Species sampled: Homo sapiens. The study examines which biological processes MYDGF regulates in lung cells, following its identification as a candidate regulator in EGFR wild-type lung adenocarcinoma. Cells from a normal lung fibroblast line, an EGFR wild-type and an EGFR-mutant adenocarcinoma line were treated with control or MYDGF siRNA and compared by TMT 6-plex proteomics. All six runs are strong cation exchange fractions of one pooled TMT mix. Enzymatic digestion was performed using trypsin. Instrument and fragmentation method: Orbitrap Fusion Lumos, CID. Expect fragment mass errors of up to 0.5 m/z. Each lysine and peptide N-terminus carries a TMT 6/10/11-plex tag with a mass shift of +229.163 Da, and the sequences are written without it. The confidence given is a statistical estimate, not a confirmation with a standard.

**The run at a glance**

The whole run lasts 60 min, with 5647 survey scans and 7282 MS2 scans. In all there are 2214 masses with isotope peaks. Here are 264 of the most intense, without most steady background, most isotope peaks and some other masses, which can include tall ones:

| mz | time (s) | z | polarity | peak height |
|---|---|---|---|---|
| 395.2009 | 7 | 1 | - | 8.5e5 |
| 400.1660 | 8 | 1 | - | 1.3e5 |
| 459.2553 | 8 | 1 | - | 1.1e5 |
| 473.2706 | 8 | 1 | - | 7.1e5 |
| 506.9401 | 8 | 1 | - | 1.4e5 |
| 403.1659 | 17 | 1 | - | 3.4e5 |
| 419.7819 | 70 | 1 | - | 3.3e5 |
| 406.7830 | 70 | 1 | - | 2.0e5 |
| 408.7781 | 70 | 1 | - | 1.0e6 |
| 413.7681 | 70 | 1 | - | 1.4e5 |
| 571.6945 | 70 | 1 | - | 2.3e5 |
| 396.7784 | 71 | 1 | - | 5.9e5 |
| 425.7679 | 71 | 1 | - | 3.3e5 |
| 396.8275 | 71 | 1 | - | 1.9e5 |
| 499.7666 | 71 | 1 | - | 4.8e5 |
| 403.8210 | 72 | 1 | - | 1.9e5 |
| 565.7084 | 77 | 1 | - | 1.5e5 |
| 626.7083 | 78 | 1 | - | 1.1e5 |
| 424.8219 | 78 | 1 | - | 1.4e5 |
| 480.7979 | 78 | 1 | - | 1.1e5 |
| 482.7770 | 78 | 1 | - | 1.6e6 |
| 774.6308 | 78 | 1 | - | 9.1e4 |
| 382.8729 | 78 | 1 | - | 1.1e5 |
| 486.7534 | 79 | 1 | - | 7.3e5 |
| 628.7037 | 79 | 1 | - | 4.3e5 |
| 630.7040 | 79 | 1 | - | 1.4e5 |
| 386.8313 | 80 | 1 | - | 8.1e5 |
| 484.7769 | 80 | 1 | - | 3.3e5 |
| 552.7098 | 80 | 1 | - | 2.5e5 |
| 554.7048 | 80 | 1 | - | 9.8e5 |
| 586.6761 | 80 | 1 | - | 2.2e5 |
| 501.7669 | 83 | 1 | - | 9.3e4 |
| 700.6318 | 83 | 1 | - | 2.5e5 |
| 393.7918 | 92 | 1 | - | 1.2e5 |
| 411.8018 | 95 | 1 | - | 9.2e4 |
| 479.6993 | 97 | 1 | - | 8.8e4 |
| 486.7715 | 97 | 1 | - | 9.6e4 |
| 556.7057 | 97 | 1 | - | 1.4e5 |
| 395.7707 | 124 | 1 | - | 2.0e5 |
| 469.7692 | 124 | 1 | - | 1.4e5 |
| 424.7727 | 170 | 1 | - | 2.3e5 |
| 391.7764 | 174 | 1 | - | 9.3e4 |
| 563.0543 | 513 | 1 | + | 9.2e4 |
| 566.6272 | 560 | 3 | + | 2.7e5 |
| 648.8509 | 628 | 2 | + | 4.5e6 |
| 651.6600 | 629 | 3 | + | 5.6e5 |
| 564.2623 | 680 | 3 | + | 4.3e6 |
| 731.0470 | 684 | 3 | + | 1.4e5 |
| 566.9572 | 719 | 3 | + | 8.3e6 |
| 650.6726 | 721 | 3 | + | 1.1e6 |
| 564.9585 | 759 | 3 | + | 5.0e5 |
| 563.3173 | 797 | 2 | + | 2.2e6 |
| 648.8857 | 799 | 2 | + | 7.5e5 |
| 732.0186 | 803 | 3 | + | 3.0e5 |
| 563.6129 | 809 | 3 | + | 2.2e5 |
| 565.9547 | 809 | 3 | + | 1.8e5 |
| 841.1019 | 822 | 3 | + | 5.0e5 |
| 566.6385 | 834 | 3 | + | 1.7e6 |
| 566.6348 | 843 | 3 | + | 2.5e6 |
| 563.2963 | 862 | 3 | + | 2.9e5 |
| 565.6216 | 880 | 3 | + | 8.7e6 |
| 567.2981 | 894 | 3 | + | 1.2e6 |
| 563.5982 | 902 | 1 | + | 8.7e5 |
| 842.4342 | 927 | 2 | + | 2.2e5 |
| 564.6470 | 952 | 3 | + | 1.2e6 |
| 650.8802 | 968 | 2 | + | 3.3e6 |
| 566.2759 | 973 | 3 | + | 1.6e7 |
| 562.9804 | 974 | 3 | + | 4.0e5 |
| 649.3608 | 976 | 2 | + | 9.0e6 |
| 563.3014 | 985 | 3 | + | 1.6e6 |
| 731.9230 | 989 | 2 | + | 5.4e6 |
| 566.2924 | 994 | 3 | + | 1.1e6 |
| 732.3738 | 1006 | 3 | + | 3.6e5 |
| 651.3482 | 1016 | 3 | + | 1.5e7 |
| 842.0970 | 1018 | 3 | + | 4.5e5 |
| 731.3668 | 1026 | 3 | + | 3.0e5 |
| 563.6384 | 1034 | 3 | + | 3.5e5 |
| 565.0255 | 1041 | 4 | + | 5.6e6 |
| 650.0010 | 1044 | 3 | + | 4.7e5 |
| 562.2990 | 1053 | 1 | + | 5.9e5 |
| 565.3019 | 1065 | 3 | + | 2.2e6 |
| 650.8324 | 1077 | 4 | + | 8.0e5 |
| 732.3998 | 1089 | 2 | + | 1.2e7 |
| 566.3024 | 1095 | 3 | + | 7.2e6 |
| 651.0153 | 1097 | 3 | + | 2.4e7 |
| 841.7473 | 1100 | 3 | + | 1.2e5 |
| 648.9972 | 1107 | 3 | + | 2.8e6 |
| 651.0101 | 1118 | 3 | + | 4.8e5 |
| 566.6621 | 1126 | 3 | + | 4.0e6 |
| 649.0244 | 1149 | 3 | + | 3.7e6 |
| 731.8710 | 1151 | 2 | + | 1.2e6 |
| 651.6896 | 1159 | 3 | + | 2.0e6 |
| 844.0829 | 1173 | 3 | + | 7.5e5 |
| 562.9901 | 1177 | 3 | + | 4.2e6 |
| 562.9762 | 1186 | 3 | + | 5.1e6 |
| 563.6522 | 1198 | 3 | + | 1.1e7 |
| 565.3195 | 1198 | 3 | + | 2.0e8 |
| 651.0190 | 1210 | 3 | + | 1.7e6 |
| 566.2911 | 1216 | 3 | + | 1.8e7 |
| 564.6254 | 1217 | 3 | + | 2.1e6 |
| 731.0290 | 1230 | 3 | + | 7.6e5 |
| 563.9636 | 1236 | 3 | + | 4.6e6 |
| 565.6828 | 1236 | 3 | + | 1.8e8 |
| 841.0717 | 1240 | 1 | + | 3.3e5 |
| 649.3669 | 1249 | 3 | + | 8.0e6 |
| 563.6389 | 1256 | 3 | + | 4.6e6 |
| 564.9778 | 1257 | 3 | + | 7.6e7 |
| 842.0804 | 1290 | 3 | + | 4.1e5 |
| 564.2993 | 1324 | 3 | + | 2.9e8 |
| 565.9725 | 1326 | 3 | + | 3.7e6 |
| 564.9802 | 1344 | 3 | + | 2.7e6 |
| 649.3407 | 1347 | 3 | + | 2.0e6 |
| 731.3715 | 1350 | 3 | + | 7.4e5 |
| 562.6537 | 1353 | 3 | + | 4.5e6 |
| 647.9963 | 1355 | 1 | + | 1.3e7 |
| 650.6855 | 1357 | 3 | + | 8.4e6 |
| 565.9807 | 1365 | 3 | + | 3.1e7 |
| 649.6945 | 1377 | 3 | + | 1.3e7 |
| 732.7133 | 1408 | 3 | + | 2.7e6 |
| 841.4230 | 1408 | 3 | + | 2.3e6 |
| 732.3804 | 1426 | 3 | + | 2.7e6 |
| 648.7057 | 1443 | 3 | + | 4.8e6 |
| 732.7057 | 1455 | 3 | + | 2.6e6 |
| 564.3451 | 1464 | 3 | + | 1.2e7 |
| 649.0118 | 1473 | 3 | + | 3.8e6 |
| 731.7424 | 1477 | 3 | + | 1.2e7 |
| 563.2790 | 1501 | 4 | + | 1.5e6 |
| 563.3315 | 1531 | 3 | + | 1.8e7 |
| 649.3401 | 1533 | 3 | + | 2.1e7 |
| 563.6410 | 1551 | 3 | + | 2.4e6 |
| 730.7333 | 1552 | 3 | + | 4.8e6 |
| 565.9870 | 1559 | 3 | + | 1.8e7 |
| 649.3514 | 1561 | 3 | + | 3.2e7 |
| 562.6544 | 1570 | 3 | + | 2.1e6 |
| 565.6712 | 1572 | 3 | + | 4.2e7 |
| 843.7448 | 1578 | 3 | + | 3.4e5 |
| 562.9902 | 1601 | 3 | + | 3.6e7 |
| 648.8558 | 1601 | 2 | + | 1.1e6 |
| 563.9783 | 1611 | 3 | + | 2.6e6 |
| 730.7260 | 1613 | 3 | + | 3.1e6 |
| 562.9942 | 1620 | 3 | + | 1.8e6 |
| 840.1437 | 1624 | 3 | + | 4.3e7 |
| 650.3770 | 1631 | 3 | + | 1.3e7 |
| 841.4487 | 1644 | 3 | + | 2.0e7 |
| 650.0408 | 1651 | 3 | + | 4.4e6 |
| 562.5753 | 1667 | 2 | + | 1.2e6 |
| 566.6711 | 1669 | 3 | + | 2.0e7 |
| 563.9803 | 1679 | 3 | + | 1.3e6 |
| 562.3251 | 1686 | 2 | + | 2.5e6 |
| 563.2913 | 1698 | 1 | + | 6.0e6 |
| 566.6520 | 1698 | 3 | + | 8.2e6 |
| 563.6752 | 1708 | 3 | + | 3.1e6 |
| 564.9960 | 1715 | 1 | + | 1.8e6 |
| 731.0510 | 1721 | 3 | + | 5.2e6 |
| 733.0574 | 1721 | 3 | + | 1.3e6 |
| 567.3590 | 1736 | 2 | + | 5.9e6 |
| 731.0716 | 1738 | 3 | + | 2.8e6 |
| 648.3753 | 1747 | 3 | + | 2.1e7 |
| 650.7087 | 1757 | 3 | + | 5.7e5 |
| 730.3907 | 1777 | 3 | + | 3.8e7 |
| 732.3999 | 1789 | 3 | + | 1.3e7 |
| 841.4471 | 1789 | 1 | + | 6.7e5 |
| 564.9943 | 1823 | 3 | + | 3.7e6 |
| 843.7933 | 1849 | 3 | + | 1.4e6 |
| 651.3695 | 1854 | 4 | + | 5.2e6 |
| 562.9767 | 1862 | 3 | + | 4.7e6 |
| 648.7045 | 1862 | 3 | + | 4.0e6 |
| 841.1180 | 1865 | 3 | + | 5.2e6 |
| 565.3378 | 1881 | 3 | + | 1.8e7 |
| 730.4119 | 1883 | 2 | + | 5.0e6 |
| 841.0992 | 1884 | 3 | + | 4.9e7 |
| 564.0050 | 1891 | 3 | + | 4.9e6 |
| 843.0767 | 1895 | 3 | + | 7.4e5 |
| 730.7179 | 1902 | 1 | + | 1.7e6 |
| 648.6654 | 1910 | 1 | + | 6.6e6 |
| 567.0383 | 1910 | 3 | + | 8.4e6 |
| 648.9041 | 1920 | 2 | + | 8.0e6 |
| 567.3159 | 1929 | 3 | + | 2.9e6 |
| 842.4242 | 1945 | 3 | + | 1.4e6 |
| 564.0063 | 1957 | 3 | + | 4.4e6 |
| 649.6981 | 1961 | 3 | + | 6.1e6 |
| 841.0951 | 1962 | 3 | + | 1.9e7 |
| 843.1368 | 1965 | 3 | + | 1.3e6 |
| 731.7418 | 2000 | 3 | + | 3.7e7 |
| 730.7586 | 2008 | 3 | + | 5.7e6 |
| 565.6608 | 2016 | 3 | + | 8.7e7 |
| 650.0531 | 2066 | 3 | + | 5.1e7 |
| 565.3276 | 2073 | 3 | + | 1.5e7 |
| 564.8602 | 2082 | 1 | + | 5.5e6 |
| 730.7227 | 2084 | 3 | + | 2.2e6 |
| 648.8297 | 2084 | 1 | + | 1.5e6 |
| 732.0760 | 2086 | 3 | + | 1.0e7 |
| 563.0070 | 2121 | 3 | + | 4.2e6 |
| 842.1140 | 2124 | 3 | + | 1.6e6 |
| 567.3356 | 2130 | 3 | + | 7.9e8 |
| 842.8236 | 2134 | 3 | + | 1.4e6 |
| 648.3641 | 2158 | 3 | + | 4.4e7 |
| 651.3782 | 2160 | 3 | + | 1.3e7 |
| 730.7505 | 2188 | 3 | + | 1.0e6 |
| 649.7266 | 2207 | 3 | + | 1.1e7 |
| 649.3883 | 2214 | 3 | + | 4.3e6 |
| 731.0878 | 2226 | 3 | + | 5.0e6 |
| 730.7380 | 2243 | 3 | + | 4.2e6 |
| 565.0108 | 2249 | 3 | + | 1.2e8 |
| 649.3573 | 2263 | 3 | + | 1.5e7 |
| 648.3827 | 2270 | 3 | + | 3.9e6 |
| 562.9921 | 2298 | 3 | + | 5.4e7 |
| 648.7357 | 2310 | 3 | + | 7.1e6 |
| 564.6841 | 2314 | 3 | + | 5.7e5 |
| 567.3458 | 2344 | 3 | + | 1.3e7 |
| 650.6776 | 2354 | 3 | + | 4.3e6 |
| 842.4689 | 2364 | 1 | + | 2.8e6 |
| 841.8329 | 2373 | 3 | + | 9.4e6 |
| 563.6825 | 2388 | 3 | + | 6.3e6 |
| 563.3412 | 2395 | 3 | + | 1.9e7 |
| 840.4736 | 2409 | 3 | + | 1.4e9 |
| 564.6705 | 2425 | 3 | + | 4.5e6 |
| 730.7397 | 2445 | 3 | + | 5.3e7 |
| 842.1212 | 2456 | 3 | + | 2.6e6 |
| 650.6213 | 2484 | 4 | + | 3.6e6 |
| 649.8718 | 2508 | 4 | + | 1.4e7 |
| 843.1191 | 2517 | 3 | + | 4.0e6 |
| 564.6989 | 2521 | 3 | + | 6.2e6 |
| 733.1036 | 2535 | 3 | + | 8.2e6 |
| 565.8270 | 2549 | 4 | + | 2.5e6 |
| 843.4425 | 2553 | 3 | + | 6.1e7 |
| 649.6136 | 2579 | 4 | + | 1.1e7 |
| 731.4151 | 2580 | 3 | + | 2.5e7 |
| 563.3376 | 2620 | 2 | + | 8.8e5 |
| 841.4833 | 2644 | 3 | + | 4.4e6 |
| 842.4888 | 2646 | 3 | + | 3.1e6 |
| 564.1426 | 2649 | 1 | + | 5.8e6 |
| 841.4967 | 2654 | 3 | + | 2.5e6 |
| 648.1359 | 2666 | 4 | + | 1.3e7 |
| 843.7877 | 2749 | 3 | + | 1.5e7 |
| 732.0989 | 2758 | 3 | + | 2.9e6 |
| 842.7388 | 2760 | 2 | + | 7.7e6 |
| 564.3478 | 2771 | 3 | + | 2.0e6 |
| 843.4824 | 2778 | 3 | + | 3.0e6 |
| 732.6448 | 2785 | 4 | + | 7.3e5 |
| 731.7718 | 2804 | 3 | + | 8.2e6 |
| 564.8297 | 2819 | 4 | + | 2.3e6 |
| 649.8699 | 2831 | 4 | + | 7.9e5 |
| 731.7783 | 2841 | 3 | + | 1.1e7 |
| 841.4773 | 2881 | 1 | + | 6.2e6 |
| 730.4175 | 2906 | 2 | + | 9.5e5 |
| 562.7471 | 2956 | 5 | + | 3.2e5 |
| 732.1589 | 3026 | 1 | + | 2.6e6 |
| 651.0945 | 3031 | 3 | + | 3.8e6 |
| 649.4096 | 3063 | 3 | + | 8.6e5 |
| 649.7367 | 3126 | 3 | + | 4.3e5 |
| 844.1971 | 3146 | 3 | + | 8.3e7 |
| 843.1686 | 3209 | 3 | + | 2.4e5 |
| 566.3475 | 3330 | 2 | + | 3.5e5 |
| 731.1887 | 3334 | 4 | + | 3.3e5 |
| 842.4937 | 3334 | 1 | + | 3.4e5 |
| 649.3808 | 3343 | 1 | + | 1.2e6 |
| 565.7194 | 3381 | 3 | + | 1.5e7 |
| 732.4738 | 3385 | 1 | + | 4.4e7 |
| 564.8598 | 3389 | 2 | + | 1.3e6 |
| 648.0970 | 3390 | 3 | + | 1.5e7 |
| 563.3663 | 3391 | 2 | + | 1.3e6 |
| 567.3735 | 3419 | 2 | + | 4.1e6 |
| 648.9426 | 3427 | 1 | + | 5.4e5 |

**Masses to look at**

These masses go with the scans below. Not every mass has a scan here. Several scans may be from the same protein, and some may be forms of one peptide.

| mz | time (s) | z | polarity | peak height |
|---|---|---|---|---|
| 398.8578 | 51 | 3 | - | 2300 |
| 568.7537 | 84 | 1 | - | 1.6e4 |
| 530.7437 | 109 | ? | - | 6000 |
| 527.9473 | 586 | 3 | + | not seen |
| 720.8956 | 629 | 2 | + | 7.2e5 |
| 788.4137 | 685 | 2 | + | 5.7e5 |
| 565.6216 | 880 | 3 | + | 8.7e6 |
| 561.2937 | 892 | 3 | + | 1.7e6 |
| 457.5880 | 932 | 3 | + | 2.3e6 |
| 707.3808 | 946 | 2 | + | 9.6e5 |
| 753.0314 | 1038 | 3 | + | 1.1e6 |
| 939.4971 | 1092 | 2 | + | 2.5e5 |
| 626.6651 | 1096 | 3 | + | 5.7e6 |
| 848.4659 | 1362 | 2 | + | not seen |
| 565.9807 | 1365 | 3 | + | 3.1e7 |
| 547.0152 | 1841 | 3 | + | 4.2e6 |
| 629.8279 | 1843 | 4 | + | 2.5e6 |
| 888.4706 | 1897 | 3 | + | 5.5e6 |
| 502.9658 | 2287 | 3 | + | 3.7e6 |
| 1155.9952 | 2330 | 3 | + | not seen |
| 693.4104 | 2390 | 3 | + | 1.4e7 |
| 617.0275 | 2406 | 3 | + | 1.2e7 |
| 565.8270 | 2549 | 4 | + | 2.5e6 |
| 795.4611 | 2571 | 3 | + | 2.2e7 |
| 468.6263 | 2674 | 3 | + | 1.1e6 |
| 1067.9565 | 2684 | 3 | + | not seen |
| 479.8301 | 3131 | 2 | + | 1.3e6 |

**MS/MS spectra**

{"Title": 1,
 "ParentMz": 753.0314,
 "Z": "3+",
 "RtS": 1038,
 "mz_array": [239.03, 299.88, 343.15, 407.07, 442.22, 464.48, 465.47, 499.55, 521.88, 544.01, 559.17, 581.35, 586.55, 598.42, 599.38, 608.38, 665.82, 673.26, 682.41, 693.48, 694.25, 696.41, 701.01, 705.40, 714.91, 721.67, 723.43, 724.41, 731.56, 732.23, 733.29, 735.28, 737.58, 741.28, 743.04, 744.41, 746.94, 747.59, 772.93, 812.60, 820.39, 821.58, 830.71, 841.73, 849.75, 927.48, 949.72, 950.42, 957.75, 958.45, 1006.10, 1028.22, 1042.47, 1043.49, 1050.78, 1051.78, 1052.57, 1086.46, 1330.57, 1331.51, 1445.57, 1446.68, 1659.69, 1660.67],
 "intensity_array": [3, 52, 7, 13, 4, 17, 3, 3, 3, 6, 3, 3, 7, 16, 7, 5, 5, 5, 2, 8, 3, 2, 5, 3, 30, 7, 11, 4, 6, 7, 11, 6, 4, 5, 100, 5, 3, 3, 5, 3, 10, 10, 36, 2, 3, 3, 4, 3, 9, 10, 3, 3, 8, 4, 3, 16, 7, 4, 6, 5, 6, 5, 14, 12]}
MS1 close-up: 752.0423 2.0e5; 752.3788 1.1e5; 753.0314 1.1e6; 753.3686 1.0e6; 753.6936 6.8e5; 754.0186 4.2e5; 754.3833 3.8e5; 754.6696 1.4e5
Assignment: EAENFHEEDDVDVRPAR
Assignment confidence: secure
Ion assignments:
299.88,y5 2+
343.15,y3
407.07,y7 2+
464.48,y8 2+
521.88,y9 2+
559.17,b3
581.35,y5-NH3
586.55,y10 2+
598.42,y5
608.38,b8 2+
665.82,b9 2+
673.26,b4
696.41,y6-NH3
723.43,b10 2+
772.93,b11 2+
812.60,y7
820.39,b5
821.58,b12-H2O 2+
830.71,b12 2+
927.48,y8
950.42,y16 2+
957.75,b14 2+
1042.47,y9
1043.49,y9 M+1
1086.46,b7
1330.57,b9
1331.51,b9 M+1
1445.57,b10
1446.68,b10 M+1
1659.69,b12
1660.67,b12 M+1

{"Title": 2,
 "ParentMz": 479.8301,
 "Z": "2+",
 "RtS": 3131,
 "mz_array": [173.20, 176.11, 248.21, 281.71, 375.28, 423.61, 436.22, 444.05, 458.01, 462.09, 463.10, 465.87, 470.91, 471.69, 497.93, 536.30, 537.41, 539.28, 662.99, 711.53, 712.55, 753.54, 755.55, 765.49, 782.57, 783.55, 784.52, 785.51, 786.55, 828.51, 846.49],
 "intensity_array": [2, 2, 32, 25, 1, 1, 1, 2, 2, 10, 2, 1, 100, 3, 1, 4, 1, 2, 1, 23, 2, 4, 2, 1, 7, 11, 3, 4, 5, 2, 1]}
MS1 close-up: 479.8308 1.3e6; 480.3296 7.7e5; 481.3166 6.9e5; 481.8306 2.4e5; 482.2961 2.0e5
Assignment: none found

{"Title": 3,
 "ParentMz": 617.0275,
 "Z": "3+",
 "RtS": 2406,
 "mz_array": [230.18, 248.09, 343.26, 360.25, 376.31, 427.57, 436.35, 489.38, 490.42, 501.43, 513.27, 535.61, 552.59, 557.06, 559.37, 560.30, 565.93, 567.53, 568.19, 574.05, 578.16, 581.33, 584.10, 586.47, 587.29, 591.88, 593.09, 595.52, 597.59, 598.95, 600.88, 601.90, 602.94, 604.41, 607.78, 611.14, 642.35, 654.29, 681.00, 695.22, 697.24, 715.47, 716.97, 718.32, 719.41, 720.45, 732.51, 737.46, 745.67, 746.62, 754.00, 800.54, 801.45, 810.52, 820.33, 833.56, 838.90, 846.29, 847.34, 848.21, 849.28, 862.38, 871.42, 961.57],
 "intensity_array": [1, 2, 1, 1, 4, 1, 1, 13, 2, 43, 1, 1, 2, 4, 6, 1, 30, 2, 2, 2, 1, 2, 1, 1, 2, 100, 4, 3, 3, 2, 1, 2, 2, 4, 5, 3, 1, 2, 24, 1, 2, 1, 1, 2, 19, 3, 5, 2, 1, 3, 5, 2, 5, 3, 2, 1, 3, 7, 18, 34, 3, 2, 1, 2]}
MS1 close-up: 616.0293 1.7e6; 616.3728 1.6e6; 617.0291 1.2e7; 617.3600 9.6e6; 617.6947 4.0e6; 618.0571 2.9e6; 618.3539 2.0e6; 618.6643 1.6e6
Assignment: LNFDELRQDLK
Assignment confidence: secure
Ion assignments:
376.31,y1
489.38,y2
490.42,y2 M+1
501.43,y6 2+
559.37,b7 2+
565.93,y7 2+
681.00,b9 2+
719.41,b4
720.45,b4 M+1
732.51,y4
737.46,b10 2+
754.00,y10 2+

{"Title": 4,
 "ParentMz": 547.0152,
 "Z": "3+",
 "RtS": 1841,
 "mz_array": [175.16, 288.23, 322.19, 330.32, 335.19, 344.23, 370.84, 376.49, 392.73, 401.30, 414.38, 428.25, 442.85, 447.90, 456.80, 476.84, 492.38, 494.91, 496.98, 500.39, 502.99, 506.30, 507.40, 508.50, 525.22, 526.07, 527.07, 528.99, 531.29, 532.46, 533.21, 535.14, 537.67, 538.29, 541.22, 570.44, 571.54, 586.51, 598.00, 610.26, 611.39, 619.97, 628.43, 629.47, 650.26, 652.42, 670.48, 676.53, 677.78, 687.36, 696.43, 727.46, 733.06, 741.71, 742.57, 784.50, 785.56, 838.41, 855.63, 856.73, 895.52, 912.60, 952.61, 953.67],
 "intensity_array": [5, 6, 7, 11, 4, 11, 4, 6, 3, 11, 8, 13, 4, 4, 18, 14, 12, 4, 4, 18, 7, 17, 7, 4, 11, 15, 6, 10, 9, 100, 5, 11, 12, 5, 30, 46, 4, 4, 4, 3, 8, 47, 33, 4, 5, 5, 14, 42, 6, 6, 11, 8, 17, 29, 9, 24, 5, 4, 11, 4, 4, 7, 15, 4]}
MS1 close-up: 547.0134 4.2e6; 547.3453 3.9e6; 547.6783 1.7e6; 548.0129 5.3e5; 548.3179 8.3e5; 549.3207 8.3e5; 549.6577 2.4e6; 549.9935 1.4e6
Assignment: RLSTPAGVQVILR
Assignment confidence: secure
Ion assignments:
175.16,y1
288.23,y2
344.23,b4 2+
401.30,y3
428.25,y8 2+ or b6 2+
456.80,b7 2+
476.84,y9 2+
500.39,y4
506.30,b8 2+
541.22,prec-H2O 3+
570.44,b9 2+
586.51,b3
619.97,b10 2+
628.43,y5
629.47,y5 M+1
670.48,b4-NH3
676.53,b11 2+
687.36,b4
727.46,y6
733.06,b12 2+
784.50,y7 or b5
855.63,y8 or b6
895.52,b7-NH3
912.60,b7
952.61,y9
953.67,y9 M+1

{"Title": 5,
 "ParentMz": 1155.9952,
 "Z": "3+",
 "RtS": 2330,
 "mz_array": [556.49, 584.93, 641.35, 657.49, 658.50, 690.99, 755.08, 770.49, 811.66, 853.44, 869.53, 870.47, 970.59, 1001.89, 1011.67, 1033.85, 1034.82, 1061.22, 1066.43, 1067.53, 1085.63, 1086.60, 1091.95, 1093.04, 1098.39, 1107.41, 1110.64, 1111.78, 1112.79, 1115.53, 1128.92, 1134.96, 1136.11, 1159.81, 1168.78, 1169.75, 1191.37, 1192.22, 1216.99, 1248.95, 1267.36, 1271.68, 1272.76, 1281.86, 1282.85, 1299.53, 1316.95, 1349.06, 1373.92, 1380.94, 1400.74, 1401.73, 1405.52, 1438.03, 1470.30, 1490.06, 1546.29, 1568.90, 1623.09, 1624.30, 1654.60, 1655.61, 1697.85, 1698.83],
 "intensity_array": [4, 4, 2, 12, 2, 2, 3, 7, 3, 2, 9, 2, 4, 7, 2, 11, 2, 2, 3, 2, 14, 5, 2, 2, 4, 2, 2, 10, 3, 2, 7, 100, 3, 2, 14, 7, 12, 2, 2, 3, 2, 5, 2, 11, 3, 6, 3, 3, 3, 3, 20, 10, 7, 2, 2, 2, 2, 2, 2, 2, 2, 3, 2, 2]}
Assignment: AQVEIVTDGEEPAEM[Oxidation]IQVLGPKPALK
Assignment confidence: secure
Ion assignments:
556.49,y6 2+
584.93,y7 2+
657.49,y4
658.50,y4 M+1
755.08,y10 2+
770.49,b5
811.66,y11 2+
869.53,b6
870.47,b6 M+1
970.59,b7
1033.85,y15 2+
1085.63,b8
1086.60,b8 M+1
1093.04,b18 2+
1098.39,y16 2+
1111.78,y6
1112.79,y6 M+1
1168.78,y7
1169.75,y7 M+1
1191.37,y18 2+
1248.95,y19 2+
1271.68,b10
1272.76,b10 M+1
1281.86,y8
1282.85,y8 M+1
1299.53,y20 2+
1349.06,y21 2+
1380.94,y9
1400.74,b11
1401.73,b11 M+1
1568.90,b13
1697.85,b14
1698.83,b14 M+1

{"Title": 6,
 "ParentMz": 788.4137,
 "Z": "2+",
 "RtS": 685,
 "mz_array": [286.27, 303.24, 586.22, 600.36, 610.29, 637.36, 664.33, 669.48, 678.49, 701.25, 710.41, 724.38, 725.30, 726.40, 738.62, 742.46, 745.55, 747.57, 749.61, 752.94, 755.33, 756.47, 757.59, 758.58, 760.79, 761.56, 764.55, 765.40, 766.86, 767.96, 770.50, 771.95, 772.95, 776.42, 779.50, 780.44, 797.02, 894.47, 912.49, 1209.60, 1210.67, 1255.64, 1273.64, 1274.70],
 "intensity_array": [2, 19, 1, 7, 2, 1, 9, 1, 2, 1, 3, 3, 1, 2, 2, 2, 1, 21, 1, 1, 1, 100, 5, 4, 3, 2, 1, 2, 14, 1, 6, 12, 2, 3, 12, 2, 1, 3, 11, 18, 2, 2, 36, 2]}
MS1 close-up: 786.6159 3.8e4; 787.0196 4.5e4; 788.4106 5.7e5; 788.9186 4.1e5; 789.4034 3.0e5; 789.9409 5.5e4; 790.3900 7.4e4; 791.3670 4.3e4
Assignment: M[Oxidation]TADGRLPADQR
Assignment confidence: probable
Ion assignments:
303.24,y2
600.36,y11 2+
664.33,b4
779.50,prec-H2O 2+
894.47,y8-H2O
912.49,y8
1273.64,b10
1274.70,b10 M+1

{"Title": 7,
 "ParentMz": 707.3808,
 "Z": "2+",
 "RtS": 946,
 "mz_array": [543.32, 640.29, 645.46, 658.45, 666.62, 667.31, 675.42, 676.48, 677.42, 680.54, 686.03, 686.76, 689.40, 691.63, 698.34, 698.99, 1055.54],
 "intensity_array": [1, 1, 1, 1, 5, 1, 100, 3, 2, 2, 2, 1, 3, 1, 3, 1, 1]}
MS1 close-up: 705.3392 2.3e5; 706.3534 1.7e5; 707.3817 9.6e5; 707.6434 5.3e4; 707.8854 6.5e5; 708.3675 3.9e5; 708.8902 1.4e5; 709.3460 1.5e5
Assignment: EALM[Oxidation]AHGLGNR
Assignment confidence: uncertain
Ion assignments:
698.34,prec-H2O 2+

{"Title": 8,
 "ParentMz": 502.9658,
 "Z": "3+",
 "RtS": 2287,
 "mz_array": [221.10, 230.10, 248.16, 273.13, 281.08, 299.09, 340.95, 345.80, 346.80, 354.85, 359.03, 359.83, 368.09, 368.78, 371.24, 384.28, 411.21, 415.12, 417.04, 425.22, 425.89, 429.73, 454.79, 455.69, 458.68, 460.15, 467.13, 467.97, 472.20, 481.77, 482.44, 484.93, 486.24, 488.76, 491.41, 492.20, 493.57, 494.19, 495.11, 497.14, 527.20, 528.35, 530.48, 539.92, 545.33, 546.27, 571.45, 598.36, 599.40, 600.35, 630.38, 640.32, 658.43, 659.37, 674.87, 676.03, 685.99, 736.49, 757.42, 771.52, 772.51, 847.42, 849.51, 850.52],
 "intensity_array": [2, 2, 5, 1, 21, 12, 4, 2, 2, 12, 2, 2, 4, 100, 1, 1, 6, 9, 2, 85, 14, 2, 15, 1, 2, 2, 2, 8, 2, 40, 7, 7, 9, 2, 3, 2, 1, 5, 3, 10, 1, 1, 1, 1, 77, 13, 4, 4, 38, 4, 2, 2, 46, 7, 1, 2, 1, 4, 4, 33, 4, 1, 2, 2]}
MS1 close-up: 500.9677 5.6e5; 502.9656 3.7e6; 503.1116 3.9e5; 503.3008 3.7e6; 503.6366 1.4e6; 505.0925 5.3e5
Assignment: AAGGLHLLPWSR
Assignment confidence: secure
Ion assignments:
368.78,b6 2+
411.21,b3-H2O
425.22,b7 2+
454.79,y7 2+
481.77,b8 2+
486.24,b4
497.14,prec-H2O 3+
545.33,y4
546.27,y4 M+1
571.45,a5
599.40,b5
600.35,b5 M+1
658.43,y5
659.37,y5 M+1
736.49,b6
771.52,y6
772.51,y6 M+1

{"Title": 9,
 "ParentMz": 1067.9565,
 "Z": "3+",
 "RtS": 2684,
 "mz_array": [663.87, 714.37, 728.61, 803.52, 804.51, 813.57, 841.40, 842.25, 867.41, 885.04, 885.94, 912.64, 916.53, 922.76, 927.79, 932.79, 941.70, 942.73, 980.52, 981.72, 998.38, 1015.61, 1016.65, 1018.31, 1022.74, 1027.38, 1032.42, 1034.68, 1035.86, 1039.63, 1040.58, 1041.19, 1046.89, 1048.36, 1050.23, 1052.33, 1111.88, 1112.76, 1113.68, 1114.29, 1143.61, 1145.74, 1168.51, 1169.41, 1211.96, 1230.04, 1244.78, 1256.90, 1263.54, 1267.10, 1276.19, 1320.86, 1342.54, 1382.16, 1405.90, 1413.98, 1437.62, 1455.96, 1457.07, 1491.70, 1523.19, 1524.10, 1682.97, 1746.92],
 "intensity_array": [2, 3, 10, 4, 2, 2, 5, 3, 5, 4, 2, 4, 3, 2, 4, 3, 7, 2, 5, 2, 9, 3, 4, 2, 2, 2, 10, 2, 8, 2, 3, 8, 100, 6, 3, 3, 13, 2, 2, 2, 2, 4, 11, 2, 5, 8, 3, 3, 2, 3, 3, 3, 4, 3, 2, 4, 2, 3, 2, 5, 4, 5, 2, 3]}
Assignment: VGNLTVVGKEPESILQVLSQM[Oxidation]EK
Assignment confidence: secure
Ion assignments:
714.37,b5
728.61,b10 2+
813.57,b6
841.40,b12 2+
867.41,y5
885.04,b13 2+
912.64,b7
980.52,y6
981.72,y6 M+1
998.38,b15 2+
1111.88,b17 2+
1145.74,y16 2+
1168.51,b18 2+
1211.96,b19 2+
1244.78,y18 2+
1320.86,y9
1413.98,b22 2+
1455.96,b10
1457.07,b10 M+1
1746.92,y13

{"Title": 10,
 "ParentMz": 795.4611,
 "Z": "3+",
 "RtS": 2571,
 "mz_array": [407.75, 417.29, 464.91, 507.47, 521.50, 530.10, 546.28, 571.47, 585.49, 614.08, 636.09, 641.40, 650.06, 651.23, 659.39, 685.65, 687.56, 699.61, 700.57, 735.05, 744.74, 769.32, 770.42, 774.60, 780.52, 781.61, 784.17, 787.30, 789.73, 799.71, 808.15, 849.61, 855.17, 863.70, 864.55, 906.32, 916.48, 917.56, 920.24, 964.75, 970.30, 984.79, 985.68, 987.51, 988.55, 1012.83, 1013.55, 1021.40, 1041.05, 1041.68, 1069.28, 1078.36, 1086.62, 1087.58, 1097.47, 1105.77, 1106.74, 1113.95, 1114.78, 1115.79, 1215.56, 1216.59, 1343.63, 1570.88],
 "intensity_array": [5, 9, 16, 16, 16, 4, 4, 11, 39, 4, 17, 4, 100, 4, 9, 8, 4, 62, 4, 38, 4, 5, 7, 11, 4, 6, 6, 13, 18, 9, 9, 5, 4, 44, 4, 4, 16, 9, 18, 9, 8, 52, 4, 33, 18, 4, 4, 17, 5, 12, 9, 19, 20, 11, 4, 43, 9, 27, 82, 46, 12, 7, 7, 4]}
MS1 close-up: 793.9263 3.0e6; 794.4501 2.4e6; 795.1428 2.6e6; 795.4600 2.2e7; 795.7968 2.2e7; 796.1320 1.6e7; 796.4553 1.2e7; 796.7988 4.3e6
Assignment: NLKGGLQEVAEQLELER
Assignment confidence: secure
Ion assignments:
407.75,b3 2+
417.29,y3
464.91,b5 2+
521.50,b6 2+
546.28,y4
585.49,b7 2+
650.06,b8 2+
659.39,y5
699.61,b9 2+
735.05,b10 2+
769.32,y6-H2O
770.42,y6-NH3
787.30,y6
789.73,prec-H2O 3+
799.71,b11 2+
863.70,b12 2+
916.48,y7
917.56,y7 M+1
920.24,b13 2+
964.75,y15 2+
984.79,b14 2+
987.51,y8
988.55,y8 M+1
1021.40,y16 2+
1041.05,b15 2+
1041.68,b6
1086.62,y9
1087.58,y9 M+1
1105.77,b16 2+
1215.56,y10
1216.59,y10 M+1
1343.63,y11
1570.88,y14

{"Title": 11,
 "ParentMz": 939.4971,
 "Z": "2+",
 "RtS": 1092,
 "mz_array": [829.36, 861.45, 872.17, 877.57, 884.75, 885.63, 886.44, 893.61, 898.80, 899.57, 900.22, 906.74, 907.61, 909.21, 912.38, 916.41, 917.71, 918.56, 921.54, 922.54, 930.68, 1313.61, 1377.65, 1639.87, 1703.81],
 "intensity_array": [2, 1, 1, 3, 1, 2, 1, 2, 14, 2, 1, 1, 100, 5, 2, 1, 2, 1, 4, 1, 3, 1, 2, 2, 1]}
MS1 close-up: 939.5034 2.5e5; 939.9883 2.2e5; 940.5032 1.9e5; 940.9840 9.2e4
Assignment: RDIQQTLTQNM[Oxidation]ER
Assignment confidence: uncertain
Ion assignments:
907.61,y7
930.68,prec-H2O 2+
1703.81,b12

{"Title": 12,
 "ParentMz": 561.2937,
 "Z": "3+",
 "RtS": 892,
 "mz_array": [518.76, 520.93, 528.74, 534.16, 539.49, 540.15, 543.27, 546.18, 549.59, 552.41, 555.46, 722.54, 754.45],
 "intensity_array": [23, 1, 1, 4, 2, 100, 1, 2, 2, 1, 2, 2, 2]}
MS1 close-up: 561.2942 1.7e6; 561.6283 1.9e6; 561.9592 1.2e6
Assignment: QLIM[Oxidation]QSEM[Oxidation]RER
Assignment confidence: uncertain
Ion assignments:
754.45,b10 2+

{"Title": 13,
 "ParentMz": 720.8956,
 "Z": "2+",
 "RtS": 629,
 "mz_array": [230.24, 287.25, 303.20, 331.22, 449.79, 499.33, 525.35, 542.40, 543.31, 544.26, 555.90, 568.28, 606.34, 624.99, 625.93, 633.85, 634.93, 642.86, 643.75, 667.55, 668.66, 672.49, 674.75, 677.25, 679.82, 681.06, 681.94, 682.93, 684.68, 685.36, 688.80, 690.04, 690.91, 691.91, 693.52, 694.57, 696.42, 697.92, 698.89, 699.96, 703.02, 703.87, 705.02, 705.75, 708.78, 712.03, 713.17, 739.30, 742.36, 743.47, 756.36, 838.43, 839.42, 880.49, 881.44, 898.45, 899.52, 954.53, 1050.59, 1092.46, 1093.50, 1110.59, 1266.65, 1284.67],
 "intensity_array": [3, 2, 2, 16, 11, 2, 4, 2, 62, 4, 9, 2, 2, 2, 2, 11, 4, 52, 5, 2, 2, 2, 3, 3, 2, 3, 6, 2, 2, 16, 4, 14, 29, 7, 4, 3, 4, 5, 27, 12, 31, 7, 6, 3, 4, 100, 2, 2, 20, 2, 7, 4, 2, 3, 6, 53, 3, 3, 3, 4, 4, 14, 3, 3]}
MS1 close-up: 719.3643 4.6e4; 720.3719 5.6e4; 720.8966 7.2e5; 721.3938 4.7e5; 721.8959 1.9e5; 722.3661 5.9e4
Assignment: TPDGRPQEVGR
Assignment confidence: secure
Ion assignments:
303.20,a1
331.22,y3 or b1
449.79,y8 2+
525.35,b3-H2O
543.31,b3
544.26,b3 M+1
555.90,y10 2+ or b8 2+
633.85,b10 2+
685.36,y6
712.03,prec-H2O 2+
756.36,b5
880.49,y8-H2O
881.44,y8-NH3
898.45,y8
899.52,y8 M+1
1110.59,y10 or b8
1266.65,b10

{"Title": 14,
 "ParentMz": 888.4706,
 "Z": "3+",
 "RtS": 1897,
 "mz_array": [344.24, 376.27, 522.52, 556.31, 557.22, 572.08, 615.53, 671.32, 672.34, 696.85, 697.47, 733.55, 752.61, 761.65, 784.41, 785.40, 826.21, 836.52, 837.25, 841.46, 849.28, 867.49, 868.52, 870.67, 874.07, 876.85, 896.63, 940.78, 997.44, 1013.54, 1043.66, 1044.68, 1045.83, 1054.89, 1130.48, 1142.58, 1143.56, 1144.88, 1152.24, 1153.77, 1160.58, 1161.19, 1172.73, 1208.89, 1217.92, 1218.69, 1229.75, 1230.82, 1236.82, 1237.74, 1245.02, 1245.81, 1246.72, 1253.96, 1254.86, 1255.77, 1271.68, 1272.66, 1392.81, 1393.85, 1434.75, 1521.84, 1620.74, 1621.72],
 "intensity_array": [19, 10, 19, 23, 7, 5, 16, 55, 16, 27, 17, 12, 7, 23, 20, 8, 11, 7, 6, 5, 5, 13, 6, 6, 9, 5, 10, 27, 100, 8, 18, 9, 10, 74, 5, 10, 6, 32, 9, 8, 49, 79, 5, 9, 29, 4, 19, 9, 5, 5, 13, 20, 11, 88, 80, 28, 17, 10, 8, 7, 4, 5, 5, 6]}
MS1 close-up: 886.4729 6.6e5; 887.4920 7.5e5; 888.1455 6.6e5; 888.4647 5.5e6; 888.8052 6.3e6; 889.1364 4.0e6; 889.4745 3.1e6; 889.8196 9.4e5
Assignment: unidentified

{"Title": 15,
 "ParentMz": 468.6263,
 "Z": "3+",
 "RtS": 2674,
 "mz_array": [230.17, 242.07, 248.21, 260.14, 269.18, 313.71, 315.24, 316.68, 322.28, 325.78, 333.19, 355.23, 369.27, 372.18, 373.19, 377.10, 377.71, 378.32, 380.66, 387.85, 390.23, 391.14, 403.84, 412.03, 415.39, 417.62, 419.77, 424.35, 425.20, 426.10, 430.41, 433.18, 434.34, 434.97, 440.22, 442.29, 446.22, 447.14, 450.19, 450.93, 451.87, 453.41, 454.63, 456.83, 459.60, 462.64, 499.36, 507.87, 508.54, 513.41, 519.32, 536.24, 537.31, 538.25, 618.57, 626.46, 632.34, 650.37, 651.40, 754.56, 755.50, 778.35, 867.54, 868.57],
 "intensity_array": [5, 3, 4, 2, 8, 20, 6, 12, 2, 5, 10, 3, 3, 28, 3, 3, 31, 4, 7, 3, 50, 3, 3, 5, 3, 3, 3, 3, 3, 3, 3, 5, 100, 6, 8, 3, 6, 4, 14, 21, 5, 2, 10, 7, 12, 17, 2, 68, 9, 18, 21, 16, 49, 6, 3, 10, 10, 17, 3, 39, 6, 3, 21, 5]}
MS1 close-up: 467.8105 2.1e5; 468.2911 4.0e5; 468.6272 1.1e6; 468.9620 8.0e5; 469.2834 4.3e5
Assignment: GILLQLFGGTR
Assignment confidence: secure
Ion assignments:
269.18,y5 2+
313.71,b4 2+
315.24,y3-H2O
316.68,y6-H2O 2+
325.78,y6 2+
333.19,y3
372.18,y4-H2O
377.71,b5 2+
390.23,y4
391.14,y4 M+1
434.34,b6 2+
446.22,y8 2+
462.64,prec-H2O 3+
507.87,b7 2+
513.41,b3
519.32,y5-H2O
536.24,b8 2+
537.31,y5
538.25,y5 M+1
626.46,b4
632.34,y6-H2O
650.37,y6
651.40,y6 M+1
754.56,b5
755.50,b5 M+1
778.35,y7
867.54,b6
868.57,b6 M+1

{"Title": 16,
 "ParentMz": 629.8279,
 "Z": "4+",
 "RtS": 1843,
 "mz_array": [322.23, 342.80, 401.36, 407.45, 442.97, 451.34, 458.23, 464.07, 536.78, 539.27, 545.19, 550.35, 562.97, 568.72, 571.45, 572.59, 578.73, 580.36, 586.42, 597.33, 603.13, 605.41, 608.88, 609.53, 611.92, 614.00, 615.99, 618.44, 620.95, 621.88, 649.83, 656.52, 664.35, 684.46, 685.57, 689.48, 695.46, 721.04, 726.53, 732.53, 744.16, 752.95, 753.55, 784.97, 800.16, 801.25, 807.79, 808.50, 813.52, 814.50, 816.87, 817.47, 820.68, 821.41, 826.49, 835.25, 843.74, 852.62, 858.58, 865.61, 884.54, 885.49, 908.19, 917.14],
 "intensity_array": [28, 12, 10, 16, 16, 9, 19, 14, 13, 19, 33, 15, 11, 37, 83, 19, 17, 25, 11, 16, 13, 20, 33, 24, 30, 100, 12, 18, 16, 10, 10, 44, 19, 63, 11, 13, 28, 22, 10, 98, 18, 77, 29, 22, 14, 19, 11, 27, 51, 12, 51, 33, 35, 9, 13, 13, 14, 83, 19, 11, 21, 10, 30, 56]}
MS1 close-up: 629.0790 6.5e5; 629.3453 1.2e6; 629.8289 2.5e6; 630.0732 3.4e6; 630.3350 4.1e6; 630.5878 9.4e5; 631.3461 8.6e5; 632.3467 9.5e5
Assignment: EVLLEAQDM[Oxidation]AVRDHNVEFR
Assignment confidence: secure
Ion assignments:
322.23,y2
451.34,y3
458.23,b2
545.19,y13 3+
550.35,y4
568.72,y14 3+
571.45,b3
572.59,b3 M+1
586.42,y9 2+
656.52,b15 3+ or a4
664.35,y5
684.46,b4
685.57,b4 M+1
695.46,y11 2+
732.53,b17 3+
752.95,y12 2+
801.25,b12 2+ or y6
813.52,b5
814.50,b5 M+1
816.87,y13 2+
852.62,y14 2+
858.58,b13 2+
884.54,b6
885.49,b6 M+1
917.14,y15 2+

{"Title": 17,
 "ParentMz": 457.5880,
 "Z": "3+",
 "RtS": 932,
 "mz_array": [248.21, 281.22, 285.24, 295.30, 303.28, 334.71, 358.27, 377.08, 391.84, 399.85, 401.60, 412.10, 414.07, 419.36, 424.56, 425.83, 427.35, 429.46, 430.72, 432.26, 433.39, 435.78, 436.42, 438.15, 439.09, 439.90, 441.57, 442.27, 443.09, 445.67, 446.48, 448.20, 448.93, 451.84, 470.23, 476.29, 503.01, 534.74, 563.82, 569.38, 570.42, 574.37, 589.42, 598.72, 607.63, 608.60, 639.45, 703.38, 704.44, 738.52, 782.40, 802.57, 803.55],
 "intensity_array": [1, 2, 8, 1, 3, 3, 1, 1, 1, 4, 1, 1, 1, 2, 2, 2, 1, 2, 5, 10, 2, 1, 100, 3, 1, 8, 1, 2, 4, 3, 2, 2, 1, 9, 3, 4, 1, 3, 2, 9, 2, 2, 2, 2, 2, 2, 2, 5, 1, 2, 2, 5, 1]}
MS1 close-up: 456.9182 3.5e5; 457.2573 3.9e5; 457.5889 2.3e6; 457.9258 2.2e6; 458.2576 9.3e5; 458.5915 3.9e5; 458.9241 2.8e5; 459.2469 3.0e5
Assignment: M[Oxidation]VINVHEAGR
Assignment confidence: secure
Ion assignments:
303.28,y3
334.71,y6 2+
432.26,y4
433.39,y4 M+1
451.84,prec-H2O 3+
470.23,b6 2+
476.29,b2
569.38,y5
570.42,y5 M+1
703.38,b4
704.44,b4 M+1
802.57,b5
803.55,b5 M+1

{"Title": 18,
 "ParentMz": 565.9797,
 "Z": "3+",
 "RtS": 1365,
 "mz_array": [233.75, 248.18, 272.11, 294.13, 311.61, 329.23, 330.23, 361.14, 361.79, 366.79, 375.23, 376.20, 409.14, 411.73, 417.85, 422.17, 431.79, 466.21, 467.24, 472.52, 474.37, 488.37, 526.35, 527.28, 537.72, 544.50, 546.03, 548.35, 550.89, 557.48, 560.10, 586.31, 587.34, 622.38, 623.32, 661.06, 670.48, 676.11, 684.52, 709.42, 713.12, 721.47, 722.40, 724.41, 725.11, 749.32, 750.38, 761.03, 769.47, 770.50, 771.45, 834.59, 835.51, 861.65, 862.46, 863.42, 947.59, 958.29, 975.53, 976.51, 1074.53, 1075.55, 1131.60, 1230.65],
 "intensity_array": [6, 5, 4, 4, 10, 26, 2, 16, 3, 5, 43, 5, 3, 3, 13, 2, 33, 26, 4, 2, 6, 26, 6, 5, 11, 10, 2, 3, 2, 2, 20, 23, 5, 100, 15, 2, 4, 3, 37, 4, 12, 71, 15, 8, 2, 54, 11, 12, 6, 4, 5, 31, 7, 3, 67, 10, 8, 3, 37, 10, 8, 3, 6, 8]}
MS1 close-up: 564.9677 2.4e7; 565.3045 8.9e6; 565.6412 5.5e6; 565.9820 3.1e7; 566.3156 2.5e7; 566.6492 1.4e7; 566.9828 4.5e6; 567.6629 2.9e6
Assignment: AGNNM[Dioxidation]LLVGVHGPR
Assignment confidence: probable
Ion assignments:
233.75,y4 2+
272.11,y2
311.61,y6 2+
329.23,y3
361.14,y7 2+
375.23,b5 2+
417.85,y8 2+
431.79,b6 2+
466.21,y4
467.24,y4 M+1
474.37,y9 2+
488.37,b7 2+
537.72,b8 2+
548.35,y5-NH3
557.48,b9-H2O 2+
560.10,prec-H2O 3+
586.31,b4
587.34,b4 M+1
622.38,y6
623.32,y6 M+1
684.52,b11 2+
713.12,b12 2+
721.47,y7
722.40,y7 M+1
749.32,b5
750.38,b5 M+1
834.59,y8
835.51,y8 M+1
862.46,b6
863.42,b6 M+1
947.59,y9
975.53,b7
976.51,b7 M+1
1074.53,b8
1075.55,b8 M+1
1131.60,b9
1230.65,b10

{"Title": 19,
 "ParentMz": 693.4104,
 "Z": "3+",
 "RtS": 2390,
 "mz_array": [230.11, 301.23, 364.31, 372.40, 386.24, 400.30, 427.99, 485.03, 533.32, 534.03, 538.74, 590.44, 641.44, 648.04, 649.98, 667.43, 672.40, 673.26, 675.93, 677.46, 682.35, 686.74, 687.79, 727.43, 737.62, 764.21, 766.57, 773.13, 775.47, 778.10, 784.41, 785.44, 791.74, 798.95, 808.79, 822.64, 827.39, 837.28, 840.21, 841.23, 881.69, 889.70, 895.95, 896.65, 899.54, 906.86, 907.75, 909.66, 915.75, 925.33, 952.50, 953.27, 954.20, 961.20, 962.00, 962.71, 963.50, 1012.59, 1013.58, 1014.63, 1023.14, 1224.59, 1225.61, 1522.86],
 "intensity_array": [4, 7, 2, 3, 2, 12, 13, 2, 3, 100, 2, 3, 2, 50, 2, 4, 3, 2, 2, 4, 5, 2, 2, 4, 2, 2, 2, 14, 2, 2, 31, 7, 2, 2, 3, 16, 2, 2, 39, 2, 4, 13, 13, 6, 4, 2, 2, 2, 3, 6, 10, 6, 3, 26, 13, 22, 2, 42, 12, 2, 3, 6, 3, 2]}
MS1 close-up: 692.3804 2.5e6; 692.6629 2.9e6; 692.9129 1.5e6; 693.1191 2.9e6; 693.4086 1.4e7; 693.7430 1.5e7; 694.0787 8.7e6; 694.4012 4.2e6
Assignment: AVPKPDLDSYVFLR
Assignment confidence: secure
Ion assignments:
301.23,b1
372.40,a2
400.30,b2
427.99,b4 2+
534.03,b6 2+
590.44,b7 2+
648.04,b8 2+
773.13,b10 2+
784.41,y6
785.44,y6 M+1
822.64,b11 2+
840.21,y12 2+
889.70,y13 2+
895.95,b12 2+
899.54,y7
952.50,b13 2+
1012.59,y8
1013.58,y8 M+1
1224.59,y10
1225.61,y10 M+1

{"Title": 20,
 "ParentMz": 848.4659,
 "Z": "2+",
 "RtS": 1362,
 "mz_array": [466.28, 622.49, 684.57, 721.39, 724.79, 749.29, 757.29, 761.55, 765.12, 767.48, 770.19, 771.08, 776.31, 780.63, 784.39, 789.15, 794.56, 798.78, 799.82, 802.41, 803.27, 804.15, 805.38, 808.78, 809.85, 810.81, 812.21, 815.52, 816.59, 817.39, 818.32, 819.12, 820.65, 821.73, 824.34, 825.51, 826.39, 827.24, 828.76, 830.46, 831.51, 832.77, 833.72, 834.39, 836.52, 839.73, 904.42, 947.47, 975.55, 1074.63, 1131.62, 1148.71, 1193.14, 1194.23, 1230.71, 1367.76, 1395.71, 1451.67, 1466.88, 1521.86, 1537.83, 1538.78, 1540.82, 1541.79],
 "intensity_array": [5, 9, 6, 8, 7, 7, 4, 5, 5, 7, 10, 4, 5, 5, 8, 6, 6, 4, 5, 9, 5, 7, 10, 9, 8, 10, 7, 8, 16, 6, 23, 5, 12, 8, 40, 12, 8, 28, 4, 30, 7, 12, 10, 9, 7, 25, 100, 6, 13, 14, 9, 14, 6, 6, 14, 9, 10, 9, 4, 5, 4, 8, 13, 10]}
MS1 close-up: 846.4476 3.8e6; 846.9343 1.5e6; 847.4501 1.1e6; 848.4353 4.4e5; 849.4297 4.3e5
The same neutral mass as scan 18, in a different charge state and at about the same time. Shared peaks include that scan's b5, b7, b8, b9, b10, y4 and y6.
Assignment: AGNNM[Dioxidation]LLVGVHGPR
Assignment confidence: probable
Ion assignments:
466.28,y4
622.49,y6
721.39,y7 or a5
749.29,b5
834.39,y8 or a6
839.73,prec-H2O 2+
975.55,b7
1074.63,b8
1131.62,b9
1230.71,b10
1367.76,b11
1395.71,y13
1521.86,b13

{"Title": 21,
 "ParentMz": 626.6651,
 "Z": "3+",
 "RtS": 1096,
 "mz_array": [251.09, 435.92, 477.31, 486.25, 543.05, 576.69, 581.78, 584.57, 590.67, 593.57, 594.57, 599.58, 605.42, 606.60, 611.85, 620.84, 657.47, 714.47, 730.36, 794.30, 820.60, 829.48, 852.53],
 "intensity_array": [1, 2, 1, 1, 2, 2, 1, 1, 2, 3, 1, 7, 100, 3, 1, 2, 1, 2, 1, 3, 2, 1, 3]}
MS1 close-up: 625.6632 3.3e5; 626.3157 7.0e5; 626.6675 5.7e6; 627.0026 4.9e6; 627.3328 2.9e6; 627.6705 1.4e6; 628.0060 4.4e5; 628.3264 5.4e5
Assignment: RDIQQTLTQNM[Oxidation]ER
Assignment confidence: probable
Ion assignments:
543.05,b7 2+
593.57,b8 2+
620.84,prec-H2O 3+
794.30,y6

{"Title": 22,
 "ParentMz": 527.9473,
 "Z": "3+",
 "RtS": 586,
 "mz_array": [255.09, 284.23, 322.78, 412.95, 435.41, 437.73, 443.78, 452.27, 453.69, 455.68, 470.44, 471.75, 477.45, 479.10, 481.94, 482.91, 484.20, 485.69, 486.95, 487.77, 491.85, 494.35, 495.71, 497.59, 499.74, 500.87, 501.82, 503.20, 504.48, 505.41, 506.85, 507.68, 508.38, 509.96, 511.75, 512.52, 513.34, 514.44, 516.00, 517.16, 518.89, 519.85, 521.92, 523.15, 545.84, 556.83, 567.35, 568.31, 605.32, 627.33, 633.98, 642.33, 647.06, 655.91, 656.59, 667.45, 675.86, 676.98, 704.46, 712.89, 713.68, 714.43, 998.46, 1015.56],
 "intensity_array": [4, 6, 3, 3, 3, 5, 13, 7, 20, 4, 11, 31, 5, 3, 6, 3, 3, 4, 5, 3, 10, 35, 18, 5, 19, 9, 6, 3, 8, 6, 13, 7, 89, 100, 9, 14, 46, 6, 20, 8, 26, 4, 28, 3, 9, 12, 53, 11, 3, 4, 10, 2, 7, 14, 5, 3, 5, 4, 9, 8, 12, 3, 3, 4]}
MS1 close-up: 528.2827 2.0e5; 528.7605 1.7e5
Assignment: EREAGNEPPTPR
Assignment confidence: secure
Ion assignments:
443.78,b6 2+
452.27,y4-H2O
499.74,b7-NH3 2+ or b7-H2O 2+
508.38,b7 2+
521.92,prec-H2O 3+
556.83,b8 2+
567.35,y5
568.31,y5 M+1
605.32,b9 2+
627.33,b3-NH3
655.91,b10 2+
704.46,b11 2+
1015.56,b7

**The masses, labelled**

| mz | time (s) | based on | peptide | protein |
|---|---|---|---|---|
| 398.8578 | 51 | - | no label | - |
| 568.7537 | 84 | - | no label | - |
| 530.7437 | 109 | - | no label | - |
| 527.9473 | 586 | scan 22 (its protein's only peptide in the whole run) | EREAGNEPPTPR | FBXL19 (rests on one peptide) |
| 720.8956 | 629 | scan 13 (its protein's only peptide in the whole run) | TPDGRPQEVGR | ITGA5 (rests on one peptide) |
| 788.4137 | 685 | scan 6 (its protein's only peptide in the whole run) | M[Oxidation]TADGRLPADQR | SLC25A11 (rests on one peptide) |
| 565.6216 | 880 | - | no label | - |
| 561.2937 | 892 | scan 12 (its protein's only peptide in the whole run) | QLIM[Oxidation]QSEM[Oxidation]RER (uncertain) | PLGRKT, if the peptide is right (rests on one peptide) |
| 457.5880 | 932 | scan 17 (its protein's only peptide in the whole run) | M[Oxidation]VINVHEAGR | MET (rests on one peptide) |
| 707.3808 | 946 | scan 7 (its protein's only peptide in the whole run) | EALM[Oxidation]AHGLGNR (uncertain) | ALAD, if the peptide is right (rests on one peptide) |
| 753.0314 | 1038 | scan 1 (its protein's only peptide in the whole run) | EAENFHEEDDVDVRPAR | NEXN (rests on one peptide) |
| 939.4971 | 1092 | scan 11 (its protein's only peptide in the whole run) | RDIQQTLTQNM[Oxidation]ER (uncertain) | XPO5, if the peptide is right (rests on one peptide) |
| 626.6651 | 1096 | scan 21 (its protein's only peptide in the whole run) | RDIQQTLTQNM[Oxidation]ER | XPO5 (rests on one peptide) |
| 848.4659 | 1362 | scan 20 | AGNNM[Dioxidation]LLVGVHGPR | FLNA |
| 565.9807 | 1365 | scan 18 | AGNNM[Dioxidation]LLVGVHGPR | FLNA |
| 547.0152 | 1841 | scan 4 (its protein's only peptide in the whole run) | RLSTPAGVQVILR | MRPL34 (rests on one peptide) |
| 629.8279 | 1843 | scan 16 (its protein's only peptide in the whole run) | EVLLEAQDM[Oxidation]AVRDHNVEFR | MRPL22 (rests on one peptide) |
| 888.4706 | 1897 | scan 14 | no label | - |
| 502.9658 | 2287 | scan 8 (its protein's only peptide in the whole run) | AAGGLHLLPWSR | KIAA2013 (rests on one peptide) |
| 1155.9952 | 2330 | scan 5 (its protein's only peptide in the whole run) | AQVEIVTDGEEPAEM[Oxidation]IQVLGPKPALK | CAPG (rests on one peptide) |
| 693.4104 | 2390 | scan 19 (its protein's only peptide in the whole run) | AVPKPDLDSYVFLR | GINS4 (rests on one peptide) |
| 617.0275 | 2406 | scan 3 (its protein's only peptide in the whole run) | LNFDELRQDLK | PKD2 (rests on one peptide) |
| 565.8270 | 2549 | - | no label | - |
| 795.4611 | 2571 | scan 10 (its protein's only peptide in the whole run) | NLKGGLQEVAEQLELER | CNOT7 (rests on one peptide) |
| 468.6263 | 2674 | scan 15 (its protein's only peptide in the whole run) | GILLQLFGGTR | MCM4 (rests on one peptide) |
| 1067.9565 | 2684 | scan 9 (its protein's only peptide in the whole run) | VGNLTVVGKEPESILQVLSQM[Oxidation]EK | GOT1 (rests on one peptide) |
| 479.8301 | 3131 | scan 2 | no label | - |